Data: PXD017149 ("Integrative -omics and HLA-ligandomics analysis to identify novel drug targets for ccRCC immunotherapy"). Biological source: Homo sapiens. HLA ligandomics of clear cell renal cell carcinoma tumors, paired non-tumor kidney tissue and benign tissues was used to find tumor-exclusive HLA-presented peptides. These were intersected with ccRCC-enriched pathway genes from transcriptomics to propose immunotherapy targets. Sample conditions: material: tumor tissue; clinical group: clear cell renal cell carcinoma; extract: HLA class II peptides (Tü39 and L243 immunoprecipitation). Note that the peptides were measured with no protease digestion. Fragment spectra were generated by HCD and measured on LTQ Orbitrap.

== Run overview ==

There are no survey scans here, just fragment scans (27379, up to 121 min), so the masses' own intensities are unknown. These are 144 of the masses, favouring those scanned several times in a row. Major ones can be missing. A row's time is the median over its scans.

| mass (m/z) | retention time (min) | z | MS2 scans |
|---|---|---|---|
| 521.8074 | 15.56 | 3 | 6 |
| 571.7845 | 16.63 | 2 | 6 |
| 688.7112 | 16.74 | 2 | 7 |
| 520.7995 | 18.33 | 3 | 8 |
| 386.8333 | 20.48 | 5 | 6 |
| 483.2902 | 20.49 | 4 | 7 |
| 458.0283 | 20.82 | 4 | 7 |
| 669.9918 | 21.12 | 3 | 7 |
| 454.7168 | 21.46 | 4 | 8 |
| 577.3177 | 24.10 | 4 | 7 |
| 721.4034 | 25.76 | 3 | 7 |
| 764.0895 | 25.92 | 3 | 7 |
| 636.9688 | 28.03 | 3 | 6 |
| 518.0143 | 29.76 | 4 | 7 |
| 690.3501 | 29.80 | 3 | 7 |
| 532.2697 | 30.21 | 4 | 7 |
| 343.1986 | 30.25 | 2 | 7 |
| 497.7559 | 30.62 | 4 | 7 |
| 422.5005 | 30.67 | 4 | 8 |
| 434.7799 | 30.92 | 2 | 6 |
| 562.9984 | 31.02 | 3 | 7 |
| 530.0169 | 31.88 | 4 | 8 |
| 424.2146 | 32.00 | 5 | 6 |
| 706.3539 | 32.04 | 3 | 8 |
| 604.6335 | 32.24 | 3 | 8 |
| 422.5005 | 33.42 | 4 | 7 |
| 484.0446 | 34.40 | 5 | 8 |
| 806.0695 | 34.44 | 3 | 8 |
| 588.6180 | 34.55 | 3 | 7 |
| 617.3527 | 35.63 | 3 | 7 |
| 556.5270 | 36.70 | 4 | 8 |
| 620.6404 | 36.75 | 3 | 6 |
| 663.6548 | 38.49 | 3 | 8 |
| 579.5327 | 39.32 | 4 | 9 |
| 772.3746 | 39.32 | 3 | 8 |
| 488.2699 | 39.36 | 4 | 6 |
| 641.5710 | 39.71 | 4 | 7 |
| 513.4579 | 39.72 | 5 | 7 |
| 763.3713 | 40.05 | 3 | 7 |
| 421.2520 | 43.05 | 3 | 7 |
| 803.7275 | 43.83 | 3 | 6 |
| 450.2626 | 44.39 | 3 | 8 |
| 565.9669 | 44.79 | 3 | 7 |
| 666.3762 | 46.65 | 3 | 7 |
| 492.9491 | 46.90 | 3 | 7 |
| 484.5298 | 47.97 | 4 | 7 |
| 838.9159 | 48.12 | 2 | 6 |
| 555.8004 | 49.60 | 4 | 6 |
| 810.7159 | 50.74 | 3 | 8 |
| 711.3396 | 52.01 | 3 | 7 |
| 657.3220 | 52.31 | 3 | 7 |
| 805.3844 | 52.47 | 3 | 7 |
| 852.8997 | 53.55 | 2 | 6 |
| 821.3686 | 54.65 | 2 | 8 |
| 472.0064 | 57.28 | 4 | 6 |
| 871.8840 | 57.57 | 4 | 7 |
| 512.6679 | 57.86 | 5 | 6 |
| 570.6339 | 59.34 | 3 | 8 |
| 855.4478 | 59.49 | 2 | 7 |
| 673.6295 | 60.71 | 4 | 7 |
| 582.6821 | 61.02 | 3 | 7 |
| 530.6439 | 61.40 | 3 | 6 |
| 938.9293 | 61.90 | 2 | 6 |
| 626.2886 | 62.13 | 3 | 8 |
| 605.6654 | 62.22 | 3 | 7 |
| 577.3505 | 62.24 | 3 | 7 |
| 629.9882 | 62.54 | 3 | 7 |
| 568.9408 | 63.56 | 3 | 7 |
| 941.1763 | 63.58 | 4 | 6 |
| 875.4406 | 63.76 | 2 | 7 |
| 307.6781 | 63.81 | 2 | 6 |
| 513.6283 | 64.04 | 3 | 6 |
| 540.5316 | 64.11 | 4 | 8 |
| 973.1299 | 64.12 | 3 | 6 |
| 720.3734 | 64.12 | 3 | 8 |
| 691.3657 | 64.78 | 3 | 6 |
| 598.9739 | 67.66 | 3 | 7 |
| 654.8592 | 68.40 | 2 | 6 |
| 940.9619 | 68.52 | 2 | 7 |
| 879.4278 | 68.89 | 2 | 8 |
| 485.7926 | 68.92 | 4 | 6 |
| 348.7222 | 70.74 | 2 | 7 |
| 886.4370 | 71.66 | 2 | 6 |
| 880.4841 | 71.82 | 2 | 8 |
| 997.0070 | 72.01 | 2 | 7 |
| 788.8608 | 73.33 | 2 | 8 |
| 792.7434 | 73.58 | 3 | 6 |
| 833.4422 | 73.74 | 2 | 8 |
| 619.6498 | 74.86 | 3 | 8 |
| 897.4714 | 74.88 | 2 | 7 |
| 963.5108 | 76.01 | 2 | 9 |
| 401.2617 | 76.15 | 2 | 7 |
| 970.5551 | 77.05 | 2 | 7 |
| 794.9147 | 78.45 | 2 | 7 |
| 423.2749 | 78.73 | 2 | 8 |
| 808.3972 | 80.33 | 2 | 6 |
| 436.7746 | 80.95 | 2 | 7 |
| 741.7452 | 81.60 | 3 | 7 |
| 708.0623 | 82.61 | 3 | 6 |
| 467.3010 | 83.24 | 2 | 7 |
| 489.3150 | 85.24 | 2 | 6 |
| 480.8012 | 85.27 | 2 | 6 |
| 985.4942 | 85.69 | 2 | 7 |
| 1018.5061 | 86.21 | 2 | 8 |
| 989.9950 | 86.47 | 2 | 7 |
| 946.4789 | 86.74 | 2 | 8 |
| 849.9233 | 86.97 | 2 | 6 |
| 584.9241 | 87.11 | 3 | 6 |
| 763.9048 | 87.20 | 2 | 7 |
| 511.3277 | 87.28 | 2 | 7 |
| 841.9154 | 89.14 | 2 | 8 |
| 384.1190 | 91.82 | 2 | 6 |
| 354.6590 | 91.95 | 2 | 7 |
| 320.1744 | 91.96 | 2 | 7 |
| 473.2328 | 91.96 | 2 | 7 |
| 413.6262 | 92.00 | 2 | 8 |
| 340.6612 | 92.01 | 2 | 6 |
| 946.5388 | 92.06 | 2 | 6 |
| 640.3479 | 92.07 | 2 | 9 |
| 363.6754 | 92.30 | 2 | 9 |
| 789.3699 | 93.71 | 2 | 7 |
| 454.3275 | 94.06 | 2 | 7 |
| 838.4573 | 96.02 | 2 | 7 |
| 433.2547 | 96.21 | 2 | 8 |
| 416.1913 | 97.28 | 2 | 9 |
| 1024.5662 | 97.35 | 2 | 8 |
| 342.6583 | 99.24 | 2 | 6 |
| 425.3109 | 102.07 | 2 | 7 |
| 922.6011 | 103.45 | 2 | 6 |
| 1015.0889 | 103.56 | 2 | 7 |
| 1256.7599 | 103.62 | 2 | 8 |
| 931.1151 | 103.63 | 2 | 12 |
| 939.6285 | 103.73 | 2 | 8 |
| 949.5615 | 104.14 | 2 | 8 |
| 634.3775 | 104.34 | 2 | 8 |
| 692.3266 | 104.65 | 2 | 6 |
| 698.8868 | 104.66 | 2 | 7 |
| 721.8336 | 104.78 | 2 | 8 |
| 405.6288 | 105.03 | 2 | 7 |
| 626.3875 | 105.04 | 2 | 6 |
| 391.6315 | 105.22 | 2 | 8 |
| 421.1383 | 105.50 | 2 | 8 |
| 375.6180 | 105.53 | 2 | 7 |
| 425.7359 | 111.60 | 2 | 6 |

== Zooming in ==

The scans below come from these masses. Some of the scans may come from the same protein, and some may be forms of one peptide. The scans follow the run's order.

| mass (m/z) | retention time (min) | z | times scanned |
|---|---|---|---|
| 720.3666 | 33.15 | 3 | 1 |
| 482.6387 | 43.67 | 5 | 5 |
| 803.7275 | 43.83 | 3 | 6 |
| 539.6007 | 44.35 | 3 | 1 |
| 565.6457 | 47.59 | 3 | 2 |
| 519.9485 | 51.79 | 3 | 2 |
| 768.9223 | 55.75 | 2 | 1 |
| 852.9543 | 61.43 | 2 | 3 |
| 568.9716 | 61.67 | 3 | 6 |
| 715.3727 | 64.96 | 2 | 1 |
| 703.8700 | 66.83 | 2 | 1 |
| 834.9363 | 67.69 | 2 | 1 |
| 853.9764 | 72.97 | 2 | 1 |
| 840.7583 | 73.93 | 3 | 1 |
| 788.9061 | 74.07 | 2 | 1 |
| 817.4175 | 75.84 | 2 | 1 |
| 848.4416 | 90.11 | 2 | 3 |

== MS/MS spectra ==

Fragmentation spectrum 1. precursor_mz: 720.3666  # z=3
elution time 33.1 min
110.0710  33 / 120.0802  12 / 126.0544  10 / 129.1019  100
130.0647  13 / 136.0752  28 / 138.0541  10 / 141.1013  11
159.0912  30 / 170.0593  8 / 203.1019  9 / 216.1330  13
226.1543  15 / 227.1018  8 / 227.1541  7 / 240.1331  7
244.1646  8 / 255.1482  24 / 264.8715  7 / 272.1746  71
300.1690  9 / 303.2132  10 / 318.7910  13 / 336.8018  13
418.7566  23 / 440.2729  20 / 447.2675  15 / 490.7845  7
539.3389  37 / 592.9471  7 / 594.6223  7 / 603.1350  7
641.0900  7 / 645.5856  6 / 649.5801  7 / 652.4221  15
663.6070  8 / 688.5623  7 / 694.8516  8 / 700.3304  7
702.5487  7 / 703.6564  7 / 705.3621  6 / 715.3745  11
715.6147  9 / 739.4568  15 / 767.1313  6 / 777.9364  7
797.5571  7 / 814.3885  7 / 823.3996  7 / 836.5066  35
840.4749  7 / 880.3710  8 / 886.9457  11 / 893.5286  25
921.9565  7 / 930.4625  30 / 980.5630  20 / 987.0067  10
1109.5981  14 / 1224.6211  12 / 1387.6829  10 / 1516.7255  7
Proposed peptide: WISKQEYDESGPSIVHRK, 99%
Peak identities: 303.2132 (y2 +RK), 440.2729 (y3 +H), 539.3389 (y4 +V), 652.4221 (y5 +I), 739.4568 (y6 +S), 836.5066 (y7 +P), 418.7566 (y7 2+), 893.5286 (y8 +G), 447.2675 (y8 2+), 980.5630 (y9 +S), 490.7845 (y9 2+), 1109.5981 (y10 +E), 1224.6211 (y11 +D), 1387.6829 (y12 +Y), 1516.7255 (y13 +E), 886.9457 (y15 2+ +KQ), 930.4625 (y16 2+ +S), 987.0067 (y17 2+ +I), 300.1690 (b2 +WI), 129.1019 (y1-H2O), 814.3885 (y14-NH3 2+), 921.9565 (y16-NH3 2+), 272.1746 (a2), 216.1330 (int. SK), 110.0710 (imm H), 136.0752 (imm Y), 159.0912 (imm W)

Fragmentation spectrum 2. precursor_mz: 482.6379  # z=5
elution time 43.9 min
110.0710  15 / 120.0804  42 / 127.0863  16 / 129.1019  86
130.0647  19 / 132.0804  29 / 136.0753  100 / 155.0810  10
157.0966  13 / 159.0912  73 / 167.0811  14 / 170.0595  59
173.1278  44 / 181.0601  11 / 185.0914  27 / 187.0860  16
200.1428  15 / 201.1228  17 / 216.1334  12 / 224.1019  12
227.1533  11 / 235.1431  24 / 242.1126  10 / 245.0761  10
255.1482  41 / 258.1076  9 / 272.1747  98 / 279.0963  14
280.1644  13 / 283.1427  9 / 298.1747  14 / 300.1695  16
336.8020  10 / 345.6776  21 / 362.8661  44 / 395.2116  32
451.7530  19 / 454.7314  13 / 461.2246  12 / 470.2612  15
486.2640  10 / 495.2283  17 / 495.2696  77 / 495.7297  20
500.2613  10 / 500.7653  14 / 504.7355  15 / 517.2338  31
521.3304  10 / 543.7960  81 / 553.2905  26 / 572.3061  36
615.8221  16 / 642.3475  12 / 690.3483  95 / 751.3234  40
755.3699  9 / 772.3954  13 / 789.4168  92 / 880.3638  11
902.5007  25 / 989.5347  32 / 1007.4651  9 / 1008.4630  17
Relative to scan 1, this peptide measures about 250.08 Da heavier. The peaks in common include scan 1's b2. Moved by the same mass: that scan's y2 to 553.2905 (y4 here), y3 to 690.3483 (y5 here), y4 to 789.4168 (y6 here), y5 to 902.5007 (y7 here), y6 to 989.5347 (y8 here).
Proposed peptide: WISKQEYDESGPSIVHRKCF, 99%
Peak identities: 553.2905 (y4), 690.3483 (y5 +H), 345.6776 (y5 2+), 789.4168 (y6 +V), 395.2116 (y6 2+), 902.5007 (y7 +I), 451.7530 (y7 2+), 989.5347 (y8 +S), 495.2696 (y8 2+), 543.7960 (y9 2+ +P), 362.8661 (y9 3+), 572.3061 (y10 2+ +G), 615.8221 (y11 2+ +S), 300.1695 (b2 +WI), 772.3954 (b6), 486.2640 (y8-H2O 2+), 755.3699 (b6-NH3), 517.2338 (b8-NH3 2+), 272.1747 (a2), 127.0863 (int. GP-CO), 155.0810 (int. GP), 157.0966 (int. PS-CO), 167.0811 (int. PS-H2O), 173.1278 (int. IS-CO), 185.0914 (int. PS), 201.1228 (int. IS), 216.1334 (int. SK), 224.1019 (int. SGP-H2O), 242.1126 (int. SGP), 245.0761 (int. DE), 258.1076 (int. QE), 279.0963 (int. YD), 280.1644 (int. PSI-H2O), 298.1747 (int. PSI), 521.3304 (int. VHRK), 110.0710 (imm H), 120.0804 (imm F), 136.0753 (imm Y), 159.0912 (imm W)

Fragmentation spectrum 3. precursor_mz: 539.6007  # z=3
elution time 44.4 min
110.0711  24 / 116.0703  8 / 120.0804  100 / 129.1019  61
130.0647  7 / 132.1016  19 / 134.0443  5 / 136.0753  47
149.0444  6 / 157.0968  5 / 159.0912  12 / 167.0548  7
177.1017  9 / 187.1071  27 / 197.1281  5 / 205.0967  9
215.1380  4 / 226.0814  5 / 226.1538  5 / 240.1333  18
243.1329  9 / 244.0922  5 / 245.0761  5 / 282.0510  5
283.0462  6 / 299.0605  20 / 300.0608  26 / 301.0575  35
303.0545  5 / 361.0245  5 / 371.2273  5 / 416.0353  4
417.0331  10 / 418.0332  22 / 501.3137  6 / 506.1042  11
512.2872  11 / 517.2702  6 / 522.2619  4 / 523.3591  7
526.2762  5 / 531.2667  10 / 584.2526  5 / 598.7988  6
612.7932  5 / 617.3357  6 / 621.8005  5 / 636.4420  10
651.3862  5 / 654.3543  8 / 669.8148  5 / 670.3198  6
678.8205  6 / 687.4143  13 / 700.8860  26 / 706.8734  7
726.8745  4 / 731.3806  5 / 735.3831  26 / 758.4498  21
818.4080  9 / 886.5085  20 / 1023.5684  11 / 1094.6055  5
Proposed peptide: EKIWHHTFYNEL, 90%
Peak identities: 132.1016 (y1 +L), 371.2273 (b3 +EKI), 621.8005 (b9 2+), 678.8205 (b10 2+ +N), 243.1329 (y2-H2O), 735.3831 (y11-H2O 2+), 240.1333 (b2-H2O), 531.2667 (b8-H2O 2+), 612.7932 (b9-H2O 2+), 669.8148 (b10-H2O 2+), 670.3198 (b10-NH3 2+), 110.0711 (imm H), 120.0804 (imm F), 136.0753 (imm Y), 159.0912 (imm W)

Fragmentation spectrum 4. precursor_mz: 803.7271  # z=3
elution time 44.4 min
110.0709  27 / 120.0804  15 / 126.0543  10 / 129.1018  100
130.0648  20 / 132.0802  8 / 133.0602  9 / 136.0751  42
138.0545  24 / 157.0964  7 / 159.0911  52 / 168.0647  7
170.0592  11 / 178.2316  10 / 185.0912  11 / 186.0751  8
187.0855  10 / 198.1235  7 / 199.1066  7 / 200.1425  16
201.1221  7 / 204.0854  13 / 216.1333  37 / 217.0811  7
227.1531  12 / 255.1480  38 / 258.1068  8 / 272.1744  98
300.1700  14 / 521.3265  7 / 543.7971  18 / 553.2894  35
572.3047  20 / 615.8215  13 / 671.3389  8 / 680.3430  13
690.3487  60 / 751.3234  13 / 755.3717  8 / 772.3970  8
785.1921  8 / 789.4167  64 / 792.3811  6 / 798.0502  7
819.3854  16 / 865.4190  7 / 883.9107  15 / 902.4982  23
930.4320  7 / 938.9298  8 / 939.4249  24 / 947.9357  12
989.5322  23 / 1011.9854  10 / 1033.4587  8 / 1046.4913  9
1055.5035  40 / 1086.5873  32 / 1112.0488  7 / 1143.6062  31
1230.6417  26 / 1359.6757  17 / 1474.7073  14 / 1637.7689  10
Same neutral mass as scan 2, in a different charge state and at about the same time. Shared peaks include that scan's y4, y5, y6, y7, y8, y9 2+, y10 2+ and y11 2+.
Proposed peptide: WISKQEYDESGPSIVHRKCF, 99%
Peak identities: 553.2894 (y4), 690.3487 (y5 +H), 789.4167 (y6 +V), 902.4982 (y7 +I), 989.5322 (y8 +S), 1086.5873 (y9 +P), 543.7971 (y9 2+), 1143.6062 (y10 +G), 572.3047 (y10 2+), 1230.6417 (y11 +S), 615.8215 (y11 2+), 1359.6757 (y12 +E), 680.3430 (y12 2+), 1474.7073 (y13 +D), 1637.7689 (y14 +Y), 819.3854 (y14 2+), 883.9107 (y15 2+ +E), 947.9357 (y16 2+ +Q), 1011.9854 (y17 2+ +K), 1055.5035 (y18 2+ +S), 1112.0488 (y19 2+ +I), 300.1700 (b2 +WI), 772.3970 (b6), 671.3389 (y12-H2O 2+), 938.9298 (y16-H2O 2+), 939.4249 (y16-NH3 2+), 1046.4913 (y18-H2O 2+), 755.3717 (b6-NH3), 1033.4587 (b8-NH3), 272.1744 (a2), 798.0502 (p-NH3 3+), 157.0964 (int. PS-CO), 185.0912 (int. PS), 198.1235 (int. SK-H2O), 201.1221 (int. IS), 216.1333 (int. SK), 217.0811 (int. ES), 258.1068 (int. QE), 521.3265 (int. VHRK), 110.0709 (imm H), 120.0804 (imm F), 136.0751 (imm Y), 159.0911 (imm W)

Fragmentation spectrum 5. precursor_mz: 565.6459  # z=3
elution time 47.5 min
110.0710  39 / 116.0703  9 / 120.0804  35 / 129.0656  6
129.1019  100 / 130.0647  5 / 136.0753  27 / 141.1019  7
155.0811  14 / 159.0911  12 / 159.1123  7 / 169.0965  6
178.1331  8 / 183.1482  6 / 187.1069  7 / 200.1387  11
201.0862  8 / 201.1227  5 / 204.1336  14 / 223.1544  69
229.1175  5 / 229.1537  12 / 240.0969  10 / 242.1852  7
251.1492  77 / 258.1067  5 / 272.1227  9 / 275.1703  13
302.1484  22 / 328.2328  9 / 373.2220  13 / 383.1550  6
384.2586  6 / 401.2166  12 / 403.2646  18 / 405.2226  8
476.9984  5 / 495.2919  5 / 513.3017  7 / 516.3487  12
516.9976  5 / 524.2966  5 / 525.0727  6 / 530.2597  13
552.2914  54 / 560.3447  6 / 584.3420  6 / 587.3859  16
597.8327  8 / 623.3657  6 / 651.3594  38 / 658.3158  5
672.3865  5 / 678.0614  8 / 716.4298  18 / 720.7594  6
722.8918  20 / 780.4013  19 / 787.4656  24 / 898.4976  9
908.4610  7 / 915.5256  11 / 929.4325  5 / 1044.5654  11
Proposed peptide: HLPGFVEQAEALKAKG, 99%
Peak identities: 204.1336 (y2 +KG), 275.1703 (y3 +A), 403.2646 (y4 +K), 516.3487 (y5 +L), 587.3859 (y6 +A), 716.4298 (y7 +E), 787.4656 (y8 +A), 915.5256 (y9 +Q), 1044.5654 (y10 +E), 722.8918 (y14 2+), 251.1492 (b2 +HL), 405.2226 (b4 +PG), 552.2914 (b5 +F), 651.3594 (b6 +V), 780.4013 (b7 +E), 908.4610 (b8 +Q), 187.1069 (y2-NH3), 898.4976 (y9-NH3), 223.1544 (a2), 524.2966 (a5), 623.3657 (a6), 155.0811 (int. PG), 200.1387 (int. KA), 201.0862 (int. AE), 201.1227 (int. VE-CO), 229.1175 (int. VE), 240.0969 (int. EQ-H2O), 242.1852 (int. LK), 258.1067 (int. EQ), 272.1227 (int. AEA), 302.1484 (int. PGF), 328.2328 (int. KAK), 384.2586 (int. ALKA), 401.2166 (int. PGFV), 530.2597 (int. PGFVE), 658.3158 (int. PGFVEQ), 110.0710 (imm H), 120.0804 (imm F)

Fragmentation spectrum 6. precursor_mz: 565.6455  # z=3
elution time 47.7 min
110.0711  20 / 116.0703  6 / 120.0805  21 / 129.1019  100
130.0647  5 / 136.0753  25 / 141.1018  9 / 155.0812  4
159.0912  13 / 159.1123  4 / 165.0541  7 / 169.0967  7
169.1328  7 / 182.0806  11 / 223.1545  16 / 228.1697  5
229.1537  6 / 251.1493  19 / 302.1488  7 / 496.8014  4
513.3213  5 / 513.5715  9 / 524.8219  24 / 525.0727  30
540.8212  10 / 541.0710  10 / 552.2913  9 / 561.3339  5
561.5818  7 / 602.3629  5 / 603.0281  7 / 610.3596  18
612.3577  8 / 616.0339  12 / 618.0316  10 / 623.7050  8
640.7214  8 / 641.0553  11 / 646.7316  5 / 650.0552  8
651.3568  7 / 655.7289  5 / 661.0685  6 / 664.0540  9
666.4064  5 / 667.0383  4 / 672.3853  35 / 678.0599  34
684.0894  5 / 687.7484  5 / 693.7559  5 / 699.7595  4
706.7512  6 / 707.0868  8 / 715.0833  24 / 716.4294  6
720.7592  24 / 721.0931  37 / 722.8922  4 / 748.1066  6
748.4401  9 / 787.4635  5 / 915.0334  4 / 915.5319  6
The same precursor as scan 5 and at about the same time. Shared peaks include scan 5's b2, b5, b6, y7, y8, y9 and y14 2+.
Proposed peptide: HLPGFVEQAEALKAKG, 90%
Peak identities: 716.4294 (y7), 787.4635 (y8 +A), 915.5319 (y9 +Q), 722.8922 (y14 2+), 251.1493 (b2 +HL), 552.2913 (b5 +PGF), 651.3568 (b6 +V), 223.1545 (a2), 110.0711 (imm H), 120.0805 (imm F)

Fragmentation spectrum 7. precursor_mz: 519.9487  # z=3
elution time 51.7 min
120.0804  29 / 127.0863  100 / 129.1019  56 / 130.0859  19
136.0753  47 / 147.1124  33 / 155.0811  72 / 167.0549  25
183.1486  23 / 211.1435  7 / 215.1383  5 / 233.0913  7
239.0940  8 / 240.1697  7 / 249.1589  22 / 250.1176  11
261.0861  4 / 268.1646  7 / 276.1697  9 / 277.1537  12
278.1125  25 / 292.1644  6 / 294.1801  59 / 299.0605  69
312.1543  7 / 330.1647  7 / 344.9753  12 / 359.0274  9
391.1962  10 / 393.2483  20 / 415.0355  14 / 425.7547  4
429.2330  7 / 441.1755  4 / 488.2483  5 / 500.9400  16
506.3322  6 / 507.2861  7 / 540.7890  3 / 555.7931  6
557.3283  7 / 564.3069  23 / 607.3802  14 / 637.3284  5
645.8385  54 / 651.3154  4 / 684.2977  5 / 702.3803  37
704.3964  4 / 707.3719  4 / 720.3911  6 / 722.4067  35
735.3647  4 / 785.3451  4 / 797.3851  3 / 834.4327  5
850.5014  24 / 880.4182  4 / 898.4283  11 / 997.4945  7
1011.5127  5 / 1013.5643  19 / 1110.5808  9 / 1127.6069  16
Proposed peptide: GPIYNYKDTIVFK, 99%
Peak identities: 147.1124 (y1 +K), 294.1801 (y2 +F), 393.2483 (y3 +V), 506.3322 (y4 +I), 607.3802 (y5 +T), 722.4067 (y6 +D), 850.5014 (y7 +K), 425.7547 (y7 2+), 1013.5643 (y8 +Y), 507.2861 (y8 2+), 1127.6069 (y9 +N), 564.3069 (y9 2+), 645.8385 (y10 2+ +Y), 702.3803 (y11 2+ +I), 500.9400 (y12 3+ +P), 155.0811 (b2 +GP), 268.1646 (b3 +I), 129.1019 (y1-H2O), 130.0859 (y1-NH3), 276.1697 (y2-H2O), 277.1537 (y2-NH3), 704.3964 (y6-H2O), 1110.5808 (y9-NH3), 555.7931 (y9-NH3 2+), 637.3284 (y10-NH3 2+), 127.0863 (a2), 240.1697 (a3), 183.1486 (int. PI-CO), 211.1435 (int. PI), 215.1383 (int. TI), 250.1176 (int. YN-CO), 278.1125 (int. YN), 292.1644 (int. YK), 312.1543 (int. DTI-H2O), 330.1647 (int. DTI), 391.1962 (int. IYN), 429.2330 (int. DTIV), 441.1755 (int. YNY), 488.2483 (int. PIYN), 651.3154 (int. PIYNY), 120.0804 (imm F), 136.0753 (imm Y)

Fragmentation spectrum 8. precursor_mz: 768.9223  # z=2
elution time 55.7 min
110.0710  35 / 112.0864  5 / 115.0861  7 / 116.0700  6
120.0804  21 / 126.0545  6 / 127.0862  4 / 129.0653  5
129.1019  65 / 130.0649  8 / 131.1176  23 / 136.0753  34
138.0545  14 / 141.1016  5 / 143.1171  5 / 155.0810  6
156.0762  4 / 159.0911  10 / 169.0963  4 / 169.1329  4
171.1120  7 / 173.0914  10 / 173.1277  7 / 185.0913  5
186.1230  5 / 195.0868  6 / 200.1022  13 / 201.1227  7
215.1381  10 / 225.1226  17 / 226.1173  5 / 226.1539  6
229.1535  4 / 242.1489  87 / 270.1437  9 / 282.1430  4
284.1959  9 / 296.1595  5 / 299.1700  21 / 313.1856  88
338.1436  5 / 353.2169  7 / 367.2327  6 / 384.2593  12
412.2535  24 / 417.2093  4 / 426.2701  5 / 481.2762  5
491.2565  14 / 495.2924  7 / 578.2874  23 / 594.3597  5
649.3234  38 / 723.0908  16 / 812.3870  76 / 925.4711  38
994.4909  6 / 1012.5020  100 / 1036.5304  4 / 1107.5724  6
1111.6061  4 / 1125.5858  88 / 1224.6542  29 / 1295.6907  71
Proposed peptide: IQAVLSLYASGRTTG, 99%
Peak identities: 491.2565 (y5), 578.2874 (y6 +S), 649.3234 (y7 +A), 812.3870 (y8 +Y), 925.4711 (y9 +L), 1012.5020 (y10 +S), 1125.5858 (y11 +L), 1224.6542 (y12 +V), 1295.6907 (y13 +A), 242.1489 (b2 +IQ), 313.1856 (b3 +A), 412.2535 (b4 +V), 417.2093 (y4-NH3), 994.4909 (y10-H2O), 1107.5724 (y11-H2O), 225.1226 (b2-NH3), 296.1595 (b3-NH3), 594.3597 (b6-H2O), 384.2593 (a4), 143.1171 (int. AV-CO), 171.1120 (int. AV), 173.1277 (int. LS-CO), 200.1022 (int. QA), 201.1227 (int. LS), 284.1959 (int. AVL), 299.1700 (int. QAV), 112.0864 (imm R-NH3), 136.0753 (imm Y)

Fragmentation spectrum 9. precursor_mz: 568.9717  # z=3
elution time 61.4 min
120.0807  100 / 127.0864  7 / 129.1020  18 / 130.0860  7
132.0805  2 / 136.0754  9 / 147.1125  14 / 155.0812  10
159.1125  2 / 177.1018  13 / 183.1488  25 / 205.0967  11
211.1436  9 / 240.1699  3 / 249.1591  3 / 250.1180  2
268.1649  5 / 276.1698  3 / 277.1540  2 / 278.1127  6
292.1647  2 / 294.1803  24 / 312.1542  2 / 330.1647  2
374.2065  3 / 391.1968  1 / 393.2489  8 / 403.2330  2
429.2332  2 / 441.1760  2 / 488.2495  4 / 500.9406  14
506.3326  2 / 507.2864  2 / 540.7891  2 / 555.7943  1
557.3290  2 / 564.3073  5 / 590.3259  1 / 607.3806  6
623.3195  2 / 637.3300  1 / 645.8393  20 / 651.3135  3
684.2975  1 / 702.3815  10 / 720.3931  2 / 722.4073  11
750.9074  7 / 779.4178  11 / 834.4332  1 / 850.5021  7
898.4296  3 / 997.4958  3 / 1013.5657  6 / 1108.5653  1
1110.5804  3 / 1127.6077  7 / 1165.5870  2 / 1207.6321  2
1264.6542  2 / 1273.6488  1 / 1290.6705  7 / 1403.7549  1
Relative to scan 7, this peptide measures about 147.07 Da heavier. The peaks in common include that scan's y7, y8, y8 2+, y9, y9 2+, y10 2+, y11 2+ and y12 3+.
Proposed peptide: FGPIYNYKDTIVFK, 99%
Peak identities: 147.1125 (y1 +K), 294.1803 (y2 +F), 393.2489 (y3 +V), 506.3326 (y4 +I), 607.3806 (y5 +T), 722.4073 (y6 +D), 850.5021 (y7 +K), 1013.5657 (y8 +Y), 507.2864 (y8 2+), 1127.6077 (y9 +N), 564.3073 (y9 2+), 1290.6705 (y10 +Y), 645.8393 (y10 2+), 1403.7549 (y11 +I), 702.3815 (y11 2+), 750.9074 (y12 2+ +P), 500.9406 (y12 3+), 779.4178 (y13 2+ +G), 205.0967 (b2 +FG), 129.1020 (y1-H2O), 130.0860 (y1-NH3), 276.1698 (y2-H2O), 277.1540 (y2-NH3), 1110.5804 (y9-NH3), 555.7943 (y9-NH3 2+), 1273.6488 (y10-NH3), 637.3300 (y10-NH3 2+), 177.1018 (a2), 127.0864 (int. GP-CO), 155.0812 (int. GP), 183.1488 (int. PI-CO), 211.1436 (int. PI), 250.1180 (int. YN-CO), 268.1649 (int. GPI), 278.1127 (int. YN), 292.1647 (int. YK), 312.1542 (int. DTI-H2O), 330.1647 (int. DTI), 374.2065 (int. PIY), 391.1968 (int. IYN), 429.2332 (int. DTIV), 441.1760 (int. YNY), 488.2495 (int. PIYN), 651.3135 (int. PIYNY), 120.0807 (imm F), 136.0754 (imm Y)

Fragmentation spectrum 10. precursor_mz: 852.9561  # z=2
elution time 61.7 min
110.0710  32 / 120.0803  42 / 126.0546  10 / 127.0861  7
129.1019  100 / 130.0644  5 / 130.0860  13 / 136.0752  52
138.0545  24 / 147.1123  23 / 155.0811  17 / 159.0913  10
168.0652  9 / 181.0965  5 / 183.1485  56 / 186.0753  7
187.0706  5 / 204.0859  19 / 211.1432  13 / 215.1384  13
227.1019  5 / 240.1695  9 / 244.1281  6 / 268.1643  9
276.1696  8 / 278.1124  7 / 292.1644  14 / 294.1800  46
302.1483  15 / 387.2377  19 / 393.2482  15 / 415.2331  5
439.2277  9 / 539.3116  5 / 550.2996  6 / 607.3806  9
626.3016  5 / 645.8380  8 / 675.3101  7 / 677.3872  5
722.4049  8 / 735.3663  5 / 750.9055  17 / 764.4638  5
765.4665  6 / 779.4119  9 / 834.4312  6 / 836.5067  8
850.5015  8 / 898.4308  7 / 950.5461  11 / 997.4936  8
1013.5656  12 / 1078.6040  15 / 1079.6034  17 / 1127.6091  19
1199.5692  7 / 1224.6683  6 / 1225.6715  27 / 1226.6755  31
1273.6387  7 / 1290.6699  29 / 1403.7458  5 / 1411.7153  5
The same neutral mass as scan 9, in a different charge state and at about the same time. The peaks in common include scan 9's y7, y8, y9, y10, y10 2+, y11, y12 2+ and y13 2+.
Proposed peptide: FGPIYNYKDTIVFK, 99%
Peak identities: 147.1123 (y1 +K), 294.1800 (y2 +F), 393.2482 (y3 +V), 607.3806 (y5 +TI), 722.4049 (y6 +D), 850.5015 (y7 +K), 1013.5656 (y8 +Y), 1127.6091 (y9 +N), 1290.6699 (y10 +Y), 645.8380 (y10 2+), 1403.7458 (y11 +I), 750.9055 (y12 2+ +P), 779.4119 (y13 2+ +G), 302.1483 (b3 +FGP), 415.2331 (b4 +I), 1199.5692 (b10), 1411.7153 (b12 +IV), 129.1019 (y1-H2O), 130.0860 (y1-NH3), 276.1696 (y2-H2O), 1273.6387 (y10-NH3), 675.3101 (b6-NH3), 387.2377 (a4), 268.1643 (int. GPI), 120.0803 (imm F), 136.0752 (imm Y)

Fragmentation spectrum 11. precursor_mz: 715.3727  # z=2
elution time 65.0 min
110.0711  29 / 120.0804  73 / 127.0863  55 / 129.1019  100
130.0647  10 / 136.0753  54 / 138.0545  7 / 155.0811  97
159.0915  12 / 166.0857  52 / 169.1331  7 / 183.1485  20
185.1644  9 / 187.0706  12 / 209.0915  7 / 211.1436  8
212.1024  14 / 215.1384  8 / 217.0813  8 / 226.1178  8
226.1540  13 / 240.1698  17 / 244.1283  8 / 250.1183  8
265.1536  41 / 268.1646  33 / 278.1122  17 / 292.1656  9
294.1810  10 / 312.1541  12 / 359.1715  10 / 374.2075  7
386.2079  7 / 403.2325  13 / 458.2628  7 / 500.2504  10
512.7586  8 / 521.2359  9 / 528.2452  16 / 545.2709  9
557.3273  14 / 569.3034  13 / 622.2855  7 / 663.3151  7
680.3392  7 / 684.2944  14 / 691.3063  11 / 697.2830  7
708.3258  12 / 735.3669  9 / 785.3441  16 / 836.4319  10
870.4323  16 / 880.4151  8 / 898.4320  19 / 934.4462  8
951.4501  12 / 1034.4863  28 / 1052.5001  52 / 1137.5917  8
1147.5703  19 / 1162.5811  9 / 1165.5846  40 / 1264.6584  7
Against scan 7, this peptide measures about 128.09 Da lighter. Shared peaks include scan 7's b2 and b3. Moved by the same mass: scan 7's y2 to 166.0857 (y1 here), y3 to 265.1536 (y2 here).
Proposed peptide: GPIYNYKDTIVF, 99%
Peak identities: 166.0857 (y1 +F), 265.1536 (y2 +V), 1162.5811 (y9), 155.0811 (b2 +GP), 268.1646 (b3 +I), 545.2709 (b5 +YN), 708.3258 (b6 +Y), 836.4319 (b7 +K), 951.4501 (b8 +D), 1052.5001 (b9 +T), 1165.5846 (b10 +I), 1264.6584 (b11 +V), 528.2452 (b5-NH3), 691.3063 (b6-NH3), 1034.4863 (b9-H2O), 1147.5703 (b10-H2O), 127.0863 (a2), 240.1698 (a3), 680.3392 (a6), 1137.5917 (a10), 183.1485 (int. PI-CO), 211.1436 (int. PI), 215.1384 (int. TI), 217.0813 (int. DT), 244.1283 (int. KD), 250.1183 (int. YN-CO), 278.1122 (int. YN), 292.1656 (int. YK), 374.2075 (int. PIY), 458.2628 (int. KDTI), 521.2359 (int. NYKD), 120.0804 (imm F), 136.0753 (imm Y)

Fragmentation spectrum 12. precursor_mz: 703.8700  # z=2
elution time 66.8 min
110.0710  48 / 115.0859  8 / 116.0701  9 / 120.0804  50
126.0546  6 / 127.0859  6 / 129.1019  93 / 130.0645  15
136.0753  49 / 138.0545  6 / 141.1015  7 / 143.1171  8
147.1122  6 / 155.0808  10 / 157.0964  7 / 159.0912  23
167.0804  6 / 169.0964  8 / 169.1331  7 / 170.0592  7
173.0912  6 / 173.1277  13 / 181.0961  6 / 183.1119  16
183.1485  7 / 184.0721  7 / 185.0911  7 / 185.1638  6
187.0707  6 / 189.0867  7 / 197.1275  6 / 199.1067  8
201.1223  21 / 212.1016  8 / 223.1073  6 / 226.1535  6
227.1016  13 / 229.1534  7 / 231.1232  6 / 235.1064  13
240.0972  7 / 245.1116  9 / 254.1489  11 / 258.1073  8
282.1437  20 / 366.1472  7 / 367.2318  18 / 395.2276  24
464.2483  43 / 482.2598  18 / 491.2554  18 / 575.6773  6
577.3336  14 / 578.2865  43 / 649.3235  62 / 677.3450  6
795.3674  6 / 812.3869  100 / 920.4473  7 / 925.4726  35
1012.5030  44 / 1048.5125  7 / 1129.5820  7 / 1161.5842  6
Compared with scan 8, the neutral mass is about 130.10 Da lighter. Recurring here: scan 8's y5, y6, y7, y8, y9 and y10. Moved by the same mass: scan 8's b4 to 282.1437 (b3 here).
Proposed peptide: (-17.03)-QAVLSLYASGRTTG, 99%
Peak identities: 491.2554 (y5), 578.2865 (y6 +S), 649.3235 (y7 +A), 812.3869 (y8 +Y), 925.4726 (y9 +L), 1012.5030 (y10 +S), 282.1437 (b3 +(-17.03)-QAV), 395.2276 (b4 +L), 482.2598 (b5 +S), 795.3674 (y8-NH3), 464.2483 (b5-H2O), 577.3336 (b6-H2O), 155.0808 (a2), 254.1489 (a3), 367.2318 (a4), 173.1277 (int. LS-CO), 183.1119 (int. LS-H2O), 201.1223 (int. LS), 235.1064 (int. YA), 136.0753 (imm Y)

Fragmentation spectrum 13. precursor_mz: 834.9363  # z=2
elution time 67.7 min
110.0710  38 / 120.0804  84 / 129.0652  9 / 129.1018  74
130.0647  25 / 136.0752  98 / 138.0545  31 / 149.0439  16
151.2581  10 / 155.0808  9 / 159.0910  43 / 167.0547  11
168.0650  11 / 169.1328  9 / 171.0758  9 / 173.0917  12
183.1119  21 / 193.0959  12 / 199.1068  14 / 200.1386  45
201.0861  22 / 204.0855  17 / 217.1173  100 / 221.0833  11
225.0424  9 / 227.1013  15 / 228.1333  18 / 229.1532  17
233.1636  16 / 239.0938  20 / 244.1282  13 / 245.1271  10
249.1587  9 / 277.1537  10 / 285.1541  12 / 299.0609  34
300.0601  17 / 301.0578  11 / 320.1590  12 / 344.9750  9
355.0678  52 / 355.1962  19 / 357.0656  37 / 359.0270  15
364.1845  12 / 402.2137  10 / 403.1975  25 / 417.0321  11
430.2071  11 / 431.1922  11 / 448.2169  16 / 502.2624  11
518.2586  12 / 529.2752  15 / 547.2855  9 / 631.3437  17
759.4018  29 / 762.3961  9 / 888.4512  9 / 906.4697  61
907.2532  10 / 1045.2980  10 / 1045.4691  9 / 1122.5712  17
Proposed peptide: QVGYVPEKYLQFPT, 90%
Peak identities: 217.1173 (y2 +PT), 364.1845 (y3 +F), 1122.5712 (y9), 228.1333 (b2 +QV), 285.1541 (b3 +G), 448.2169 (b4 +Y), 547.2855 (b5 +V), 199.1068 (y2-H2O), 762.3961 (y13-NH3 2+), 430.2071 (b4-H2O), 431.1922 (b4-NH3), 529.2752 (b5-H2O), 200.1386 (a2), 320.1590 (int. VGY), 355.1962 (int. PEK), 518.2586 (int. PEKY), 631.3437 (int. PEKYL), 759.4018 (int. PEKYLQ), 120.0804 (imm F), 136.0752 (imm Y)

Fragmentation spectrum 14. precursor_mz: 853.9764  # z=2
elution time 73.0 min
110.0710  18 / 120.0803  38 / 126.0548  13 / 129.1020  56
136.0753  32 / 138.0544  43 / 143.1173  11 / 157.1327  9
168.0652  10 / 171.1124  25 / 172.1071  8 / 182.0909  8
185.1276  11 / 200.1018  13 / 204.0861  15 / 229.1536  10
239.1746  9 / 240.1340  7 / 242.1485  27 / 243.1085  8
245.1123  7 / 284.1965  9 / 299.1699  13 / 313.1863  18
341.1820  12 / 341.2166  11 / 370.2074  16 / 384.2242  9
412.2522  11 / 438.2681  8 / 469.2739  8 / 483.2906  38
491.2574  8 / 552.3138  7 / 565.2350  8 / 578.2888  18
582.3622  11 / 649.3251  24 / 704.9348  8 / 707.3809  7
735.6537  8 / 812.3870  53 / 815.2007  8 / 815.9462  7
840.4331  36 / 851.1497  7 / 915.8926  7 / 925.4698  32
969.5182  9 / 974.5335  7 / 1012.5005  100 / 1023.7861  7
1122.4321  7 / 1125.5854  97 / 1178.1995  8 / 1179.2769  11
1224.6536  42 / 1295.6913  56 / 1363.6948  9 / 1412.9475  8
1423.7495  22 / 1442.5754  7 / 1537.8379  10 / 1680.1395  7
Against scan 8, this peptide measures about 170.11 Da heavier. Recurring here: that scan's y6, y7, y8, y9, y10, y11, y12 and y13. Shifted by that mass: that scan's b2 to 412.2522 (b4 here), b3 to 483.2906 (b5 here), b4 to 582.3622 (b6 here).
Proposed peptide: VAIQAVLSLYASGRTTG, 99%
Peak identities: 491.2574 (y5), 578.2888 (y6 +S), 649.3251 (y7 +A), 812.3870 (y8 +Y), 925.4698 (y9 +L), 1012.5005 (y10 +S), 1125.5854 (y11 +L), 1224.6536 (y12 +V), 1295.6913 (y13 +A), 1423.7495 (y14 +Q), 171.1124 (b2 +VA), 284.1965 (b3 +I), 412.2522 (b4 +Q), 483.2906 (b5 +A), 582.3622 (b6 +V), 143.1173 (a2), 157.1327 (int. AI-CO), 172.1071 (int. QA-CO), 185.1276 (int. AI), 200.1018 (int. QA), 242.1485 (int. IQ), 299.1699 (int. QAV), 313.1863 (int. AIQ), 384.2242 (int. AIQA), 136.0753 (imm Y)

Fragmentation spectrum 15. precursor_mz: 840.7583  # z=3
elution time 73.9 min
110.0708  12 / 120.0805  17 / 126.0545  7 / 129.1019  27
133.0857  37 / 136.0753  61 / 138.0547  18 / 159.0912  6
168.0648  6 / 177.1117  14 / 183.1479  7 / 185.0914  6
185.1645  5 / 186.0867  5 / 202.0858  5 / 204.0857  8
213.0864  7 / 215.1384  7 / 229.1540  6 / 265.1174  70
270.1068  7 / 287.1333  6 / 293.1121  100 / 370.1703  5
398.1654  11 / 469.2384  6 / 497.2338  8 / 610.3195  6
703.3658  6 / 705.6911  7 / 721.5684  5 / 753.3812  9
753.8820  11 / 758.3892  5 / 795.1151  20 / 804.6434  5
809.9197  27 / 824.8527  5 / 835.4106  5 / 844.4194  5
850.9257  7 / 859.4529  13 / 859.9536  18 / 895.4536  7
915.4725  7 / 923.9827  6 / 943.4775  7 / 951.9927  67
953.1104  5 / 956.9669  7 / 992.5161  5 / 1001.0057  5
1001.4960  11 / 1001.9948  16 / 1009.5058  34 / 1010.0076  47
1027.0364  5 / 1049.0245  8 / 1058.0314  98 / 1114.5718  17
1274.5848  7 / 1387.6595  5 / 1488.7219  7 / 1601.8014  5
Proposed peptide: YELPDGQVITIGNERFRCPEAL, 75%; alternatively YELPDGQVITIGNERFRCPEAI, 10%
Peak identities, assuming the first: 835.4106 (y7), 753.3812 (y13 2+), 809.9197 (y14 2+ +I), 859.4529 (y15 2+ +V), 951.9927 (y17 2+ +GQ), 1009.5058 (y18 2+ +D), 1058.0314 (y19 2+ +P), 705.6911 (y19 3+), 1114.5718 (y20 2+ +L), 293.1121 (b2 +YE), 1274.5848 (y11-NH3), 1488.7219 (y13-NH3), 1601.8014 (y14-NH3), 943.4775 (y17-NH3 2+), 1049.0245 (y19-H2O 2+), 265.1174 (a2), 185.0914 (int. PD-CO), 186.0867 (int. GQ), 213.0864 (int. PD), 215.1384 (int. IT), 270.1068 (int. PDG), 398.1654 (int. PDGQ), 497.2338 (int. PDGQV), 610.3195 (int. PDGQVI), 120.0805 (imm F), 136.0753 (imm Y), 753.8820 (y13 2+ isotope), 859.9536 (y15 2+ isotope), 1010.0076 (y18 2+ isotope)

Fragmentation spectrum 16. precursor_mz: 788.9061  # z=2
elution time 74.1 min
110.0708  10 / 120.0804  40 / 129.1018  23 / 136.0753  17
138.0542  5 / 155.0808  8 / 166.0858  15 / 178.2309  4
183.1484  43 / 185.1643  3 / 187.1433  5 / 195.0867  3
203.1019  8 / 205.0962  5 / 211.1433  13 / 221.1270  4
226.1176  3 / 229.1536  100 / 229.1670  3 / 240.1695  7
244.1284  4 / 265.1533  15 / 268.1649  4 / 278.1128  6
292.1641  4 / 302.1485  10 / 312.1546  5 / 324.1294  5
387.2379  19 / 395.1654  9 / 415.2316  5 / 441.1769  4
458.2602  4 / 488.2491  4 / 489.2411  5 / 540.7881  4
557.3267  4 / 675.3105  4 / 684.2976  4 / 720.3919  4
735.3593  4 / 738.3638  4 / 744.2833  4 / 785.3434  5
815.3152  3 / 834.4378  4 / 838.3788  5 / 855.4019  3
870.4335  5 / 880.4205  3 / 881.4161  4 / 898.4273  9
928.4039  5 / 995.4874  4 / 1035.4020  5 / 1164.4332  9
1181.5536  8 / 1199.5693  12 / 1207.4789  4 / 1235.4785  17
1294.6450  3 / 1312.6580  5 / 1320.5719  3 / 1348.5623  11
Compared with scan 9, the neutral mass is about 128.10 Da lighter. The peaks in common include scan 9's b2. Shifted by that mass: scan 9's y2 to 166.0858 (y1 here), y3 to 265.1533 (y2 here).
Proposed peptide: FGPIYNYKDTIVF, 99%
Peak identities: 166.0858 (y1 +F), 265.1533 (y2 +V), 205.0962 (b2 +FG), 302.1485 (b3 +P), 415.2316 (b4 +I), 855.4019 (b7 +YNY), 1199.5693 (b10 +KDT), 1312.6580 (b11 +I), 675.3105 (b6-NH3), 838.3788 (b7-NH3), 1181.5536 (b10-H2O), 1294.6450 (b11-H2O), 387.2379 (a4), 268.1649 (int. GPI), 441.1769 (int. YNY), 458.2602 (int. KDTI), 488.2491 (int. PIYN), 120.0804 (imm F), 136.0753 (imm Y)
Likely interfering peptide: GDTFSCMVGHEALPL/2 at m/z 788.86, with 229.1536 (y2), 1035.4020 (b10), 1164.4332 (b11), 1235.4785 (b12), 1348.5623 (b13)

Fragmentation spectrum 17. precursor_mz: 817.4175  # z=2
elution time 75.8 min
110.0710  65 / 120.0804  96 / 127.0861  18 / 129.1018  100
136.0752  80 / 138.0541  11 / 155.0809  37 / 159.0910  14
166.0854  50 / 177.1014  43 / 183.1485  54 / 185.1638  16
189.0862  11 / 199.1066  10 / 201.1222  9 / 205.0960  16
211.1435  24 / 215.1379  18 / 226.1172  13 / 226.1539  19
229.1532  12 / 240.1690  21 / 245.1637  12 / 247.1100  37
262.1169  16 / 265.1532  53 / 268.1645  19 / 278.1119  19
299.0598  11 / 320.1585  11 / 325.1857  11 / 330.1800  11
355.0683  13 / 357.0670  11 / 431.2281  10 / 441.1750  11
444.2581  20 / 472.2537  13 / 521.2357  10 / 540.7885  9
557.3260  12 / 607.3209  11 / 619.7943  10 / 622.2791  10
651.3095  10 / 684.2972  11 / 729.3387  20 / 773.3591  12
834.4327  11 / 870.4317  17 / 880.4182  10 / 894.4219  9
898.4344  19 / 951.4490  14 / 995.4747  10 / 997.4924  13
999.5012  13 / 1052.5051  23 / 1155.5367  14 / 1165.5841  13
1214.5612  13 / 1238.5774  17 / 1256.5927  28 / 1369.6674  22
Against scan 16, the neutral mass is about 57.02 Da heavier. Shared peaks include that scan's y1 and y2. Shifted by that mass: that scan's b2 to 262.1169 (b3 here), b4 to 472.2537 (b5 here), b10 to 1256.5927 (b11 here), b11 to 1369.6674 (b12 here).
Proposed peptide: GFGPIYNYKDTIVF, 99%
Peak identities: 166.0854 (y1 +F), 265.1532 (y2 +V), 999.5012 (y8), 205.0960 (b2 +GF), 262.1169 (b3 +G), 472.2537 (b5 +PI), 1155.5367 (b10), 1256.5927 (b11 +T), 1369.6674 (b12 +I), 894.4219 (b8-H2O), 1238.5774 (b11-H2O), 619.7943 (b11-H2O 2+), 177.1014 (a2), 444.2581 (a5), 268.1645 (int. GPI), 431.2281 (int. GPIY), 441.1750 (int. YNY), 521.2357 (int. NYKD), 651.3095 (int. PIYNY), 120.0804 (imm F), 136.0752 (imm Y)

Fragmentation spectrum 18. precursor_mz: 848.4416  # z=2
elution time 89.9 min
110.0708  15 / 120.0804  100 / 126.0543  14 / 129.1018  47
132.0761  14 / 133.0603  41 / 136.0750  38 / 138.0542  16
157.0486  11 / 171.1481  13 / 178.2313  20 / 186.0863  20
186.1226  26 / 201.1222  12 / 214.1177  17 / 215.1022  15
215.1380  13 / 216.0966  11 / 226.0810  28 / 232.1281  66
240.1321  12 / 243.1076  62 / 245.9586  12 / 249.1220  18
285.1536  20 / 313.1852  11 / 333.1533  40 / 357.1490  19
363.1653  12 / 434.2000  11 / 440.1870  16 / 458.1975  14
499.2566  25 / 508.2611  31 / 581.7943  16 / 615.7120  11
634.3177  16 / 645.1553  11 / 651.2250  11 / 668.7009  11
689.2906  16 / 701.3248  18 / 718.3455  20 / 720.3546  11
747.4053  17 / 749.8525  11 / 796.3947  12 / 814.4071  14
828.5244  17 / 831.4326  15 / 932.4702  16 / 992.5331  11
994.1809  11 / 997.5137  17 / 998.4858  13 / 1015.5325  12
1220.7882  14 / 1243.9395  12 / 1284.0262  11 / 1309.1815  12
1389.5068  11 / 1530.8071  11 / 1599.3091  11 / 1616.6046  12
Proposed peptide: NQNTFLLTTFANVVN, 99%
Peak identities: 133.0603 (y1 +N), 232.1281 (y2 +V), 243.1076 (b2 +NQ), 357.1490 (b3 +N), 458.1975 (b4 +T), 718.3455 (b6 +FL), 831.4326 (b7 +L), 214.1177 (y2-H2O), 215.1022 (y2-NH3), 313.1852 (y3-H2O), 226.0810 (b2-NH3), 440.1870 (b4-H2O), 701.3248 (b6-NH3), 814.4071 (b7-NH3), 285.1536 (int. ANV), 333.1533 (int. FAN), 363.1653 (int. NTF), 434.2000 (int. TFAN), 120.0804 (imm F)

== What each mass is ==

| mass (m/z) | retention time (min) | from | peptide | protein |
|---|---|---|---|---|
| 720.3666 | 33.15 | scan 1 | WISKQEYDESGPSIVHRK | ACTG1 (or a close relative) |
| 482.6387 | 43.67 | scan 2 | WISKQEYDESGPSIVHRKCF | ACTG1 (or a close relative) |
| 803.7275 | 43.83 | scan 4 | WISKQEYDESGPSIVHRKCF | ACTG1 (or a close relative) |
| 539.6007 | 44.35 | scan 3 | EKIWHHTFYNEL | ACTG1 (or a close relative) |
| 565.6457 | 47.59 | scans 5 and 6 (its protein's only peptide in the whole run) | HLPGFVEQAEALKAKG | PRDX5 (rests on one peptide) |
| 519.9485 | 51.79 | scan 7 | GPIYNYKDTIVFK | C4BPA |
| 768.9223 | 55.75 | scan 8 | IQAVLSLYASGRTTG | ACTG1 (or a close relative) |
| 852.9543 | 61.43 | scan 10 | FGPIYNYKDTIVFK | C4BPA |
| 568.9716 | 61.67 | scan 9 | FGPIYNYKDTIVFK | C4BPA |
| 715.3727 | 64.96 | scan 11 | GPIYNYKDTIVF | C4BPA |
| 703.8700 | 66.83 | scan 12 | (-17.03)-QAVLSLYASGRTTG | ACTG1 (or a close relative) |
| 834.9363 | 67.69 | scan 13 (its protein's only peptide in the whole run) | QVGYVPEKYLQFPT | FCHSD2 (rests on one peptide) |
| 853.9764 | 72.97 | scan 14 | VAIQAVLSLYASGRTTG | ACTG1 (or a close relative) |
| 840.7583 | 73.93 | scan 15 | YELPDGQVITIGNERFRCPEAL (I or L uncertain) | ACTG1 (or a close relative) |
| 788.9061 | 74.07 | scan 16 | FGPIYNYKDTIVF | C4BPA |
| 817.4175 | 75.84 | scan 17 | GFGPIYNYKDTIVF | C4BPA |
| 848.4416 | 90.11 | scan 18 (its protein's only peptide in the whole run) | NQNTFLLTTFANVVN | RNASE2 (rests on one peptide) |

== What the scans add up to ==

- Scans 1, 2, 3, 4, 8, 12, 14 and 15: 7 peptides of Actin, cytoplasmic 2 (ACTG1, P63261). These scans cover residues 83-94, 134-150, 240-261 and 356-375 of its 375 residues. Each could also come from a close relative.
- Scans 7, 9, 10, 11, 16 and 17: 5 peptides of C4b-binding protein alpha chain (C4BPA, P04003). These scans cover residues 252-266 of its 597 residues.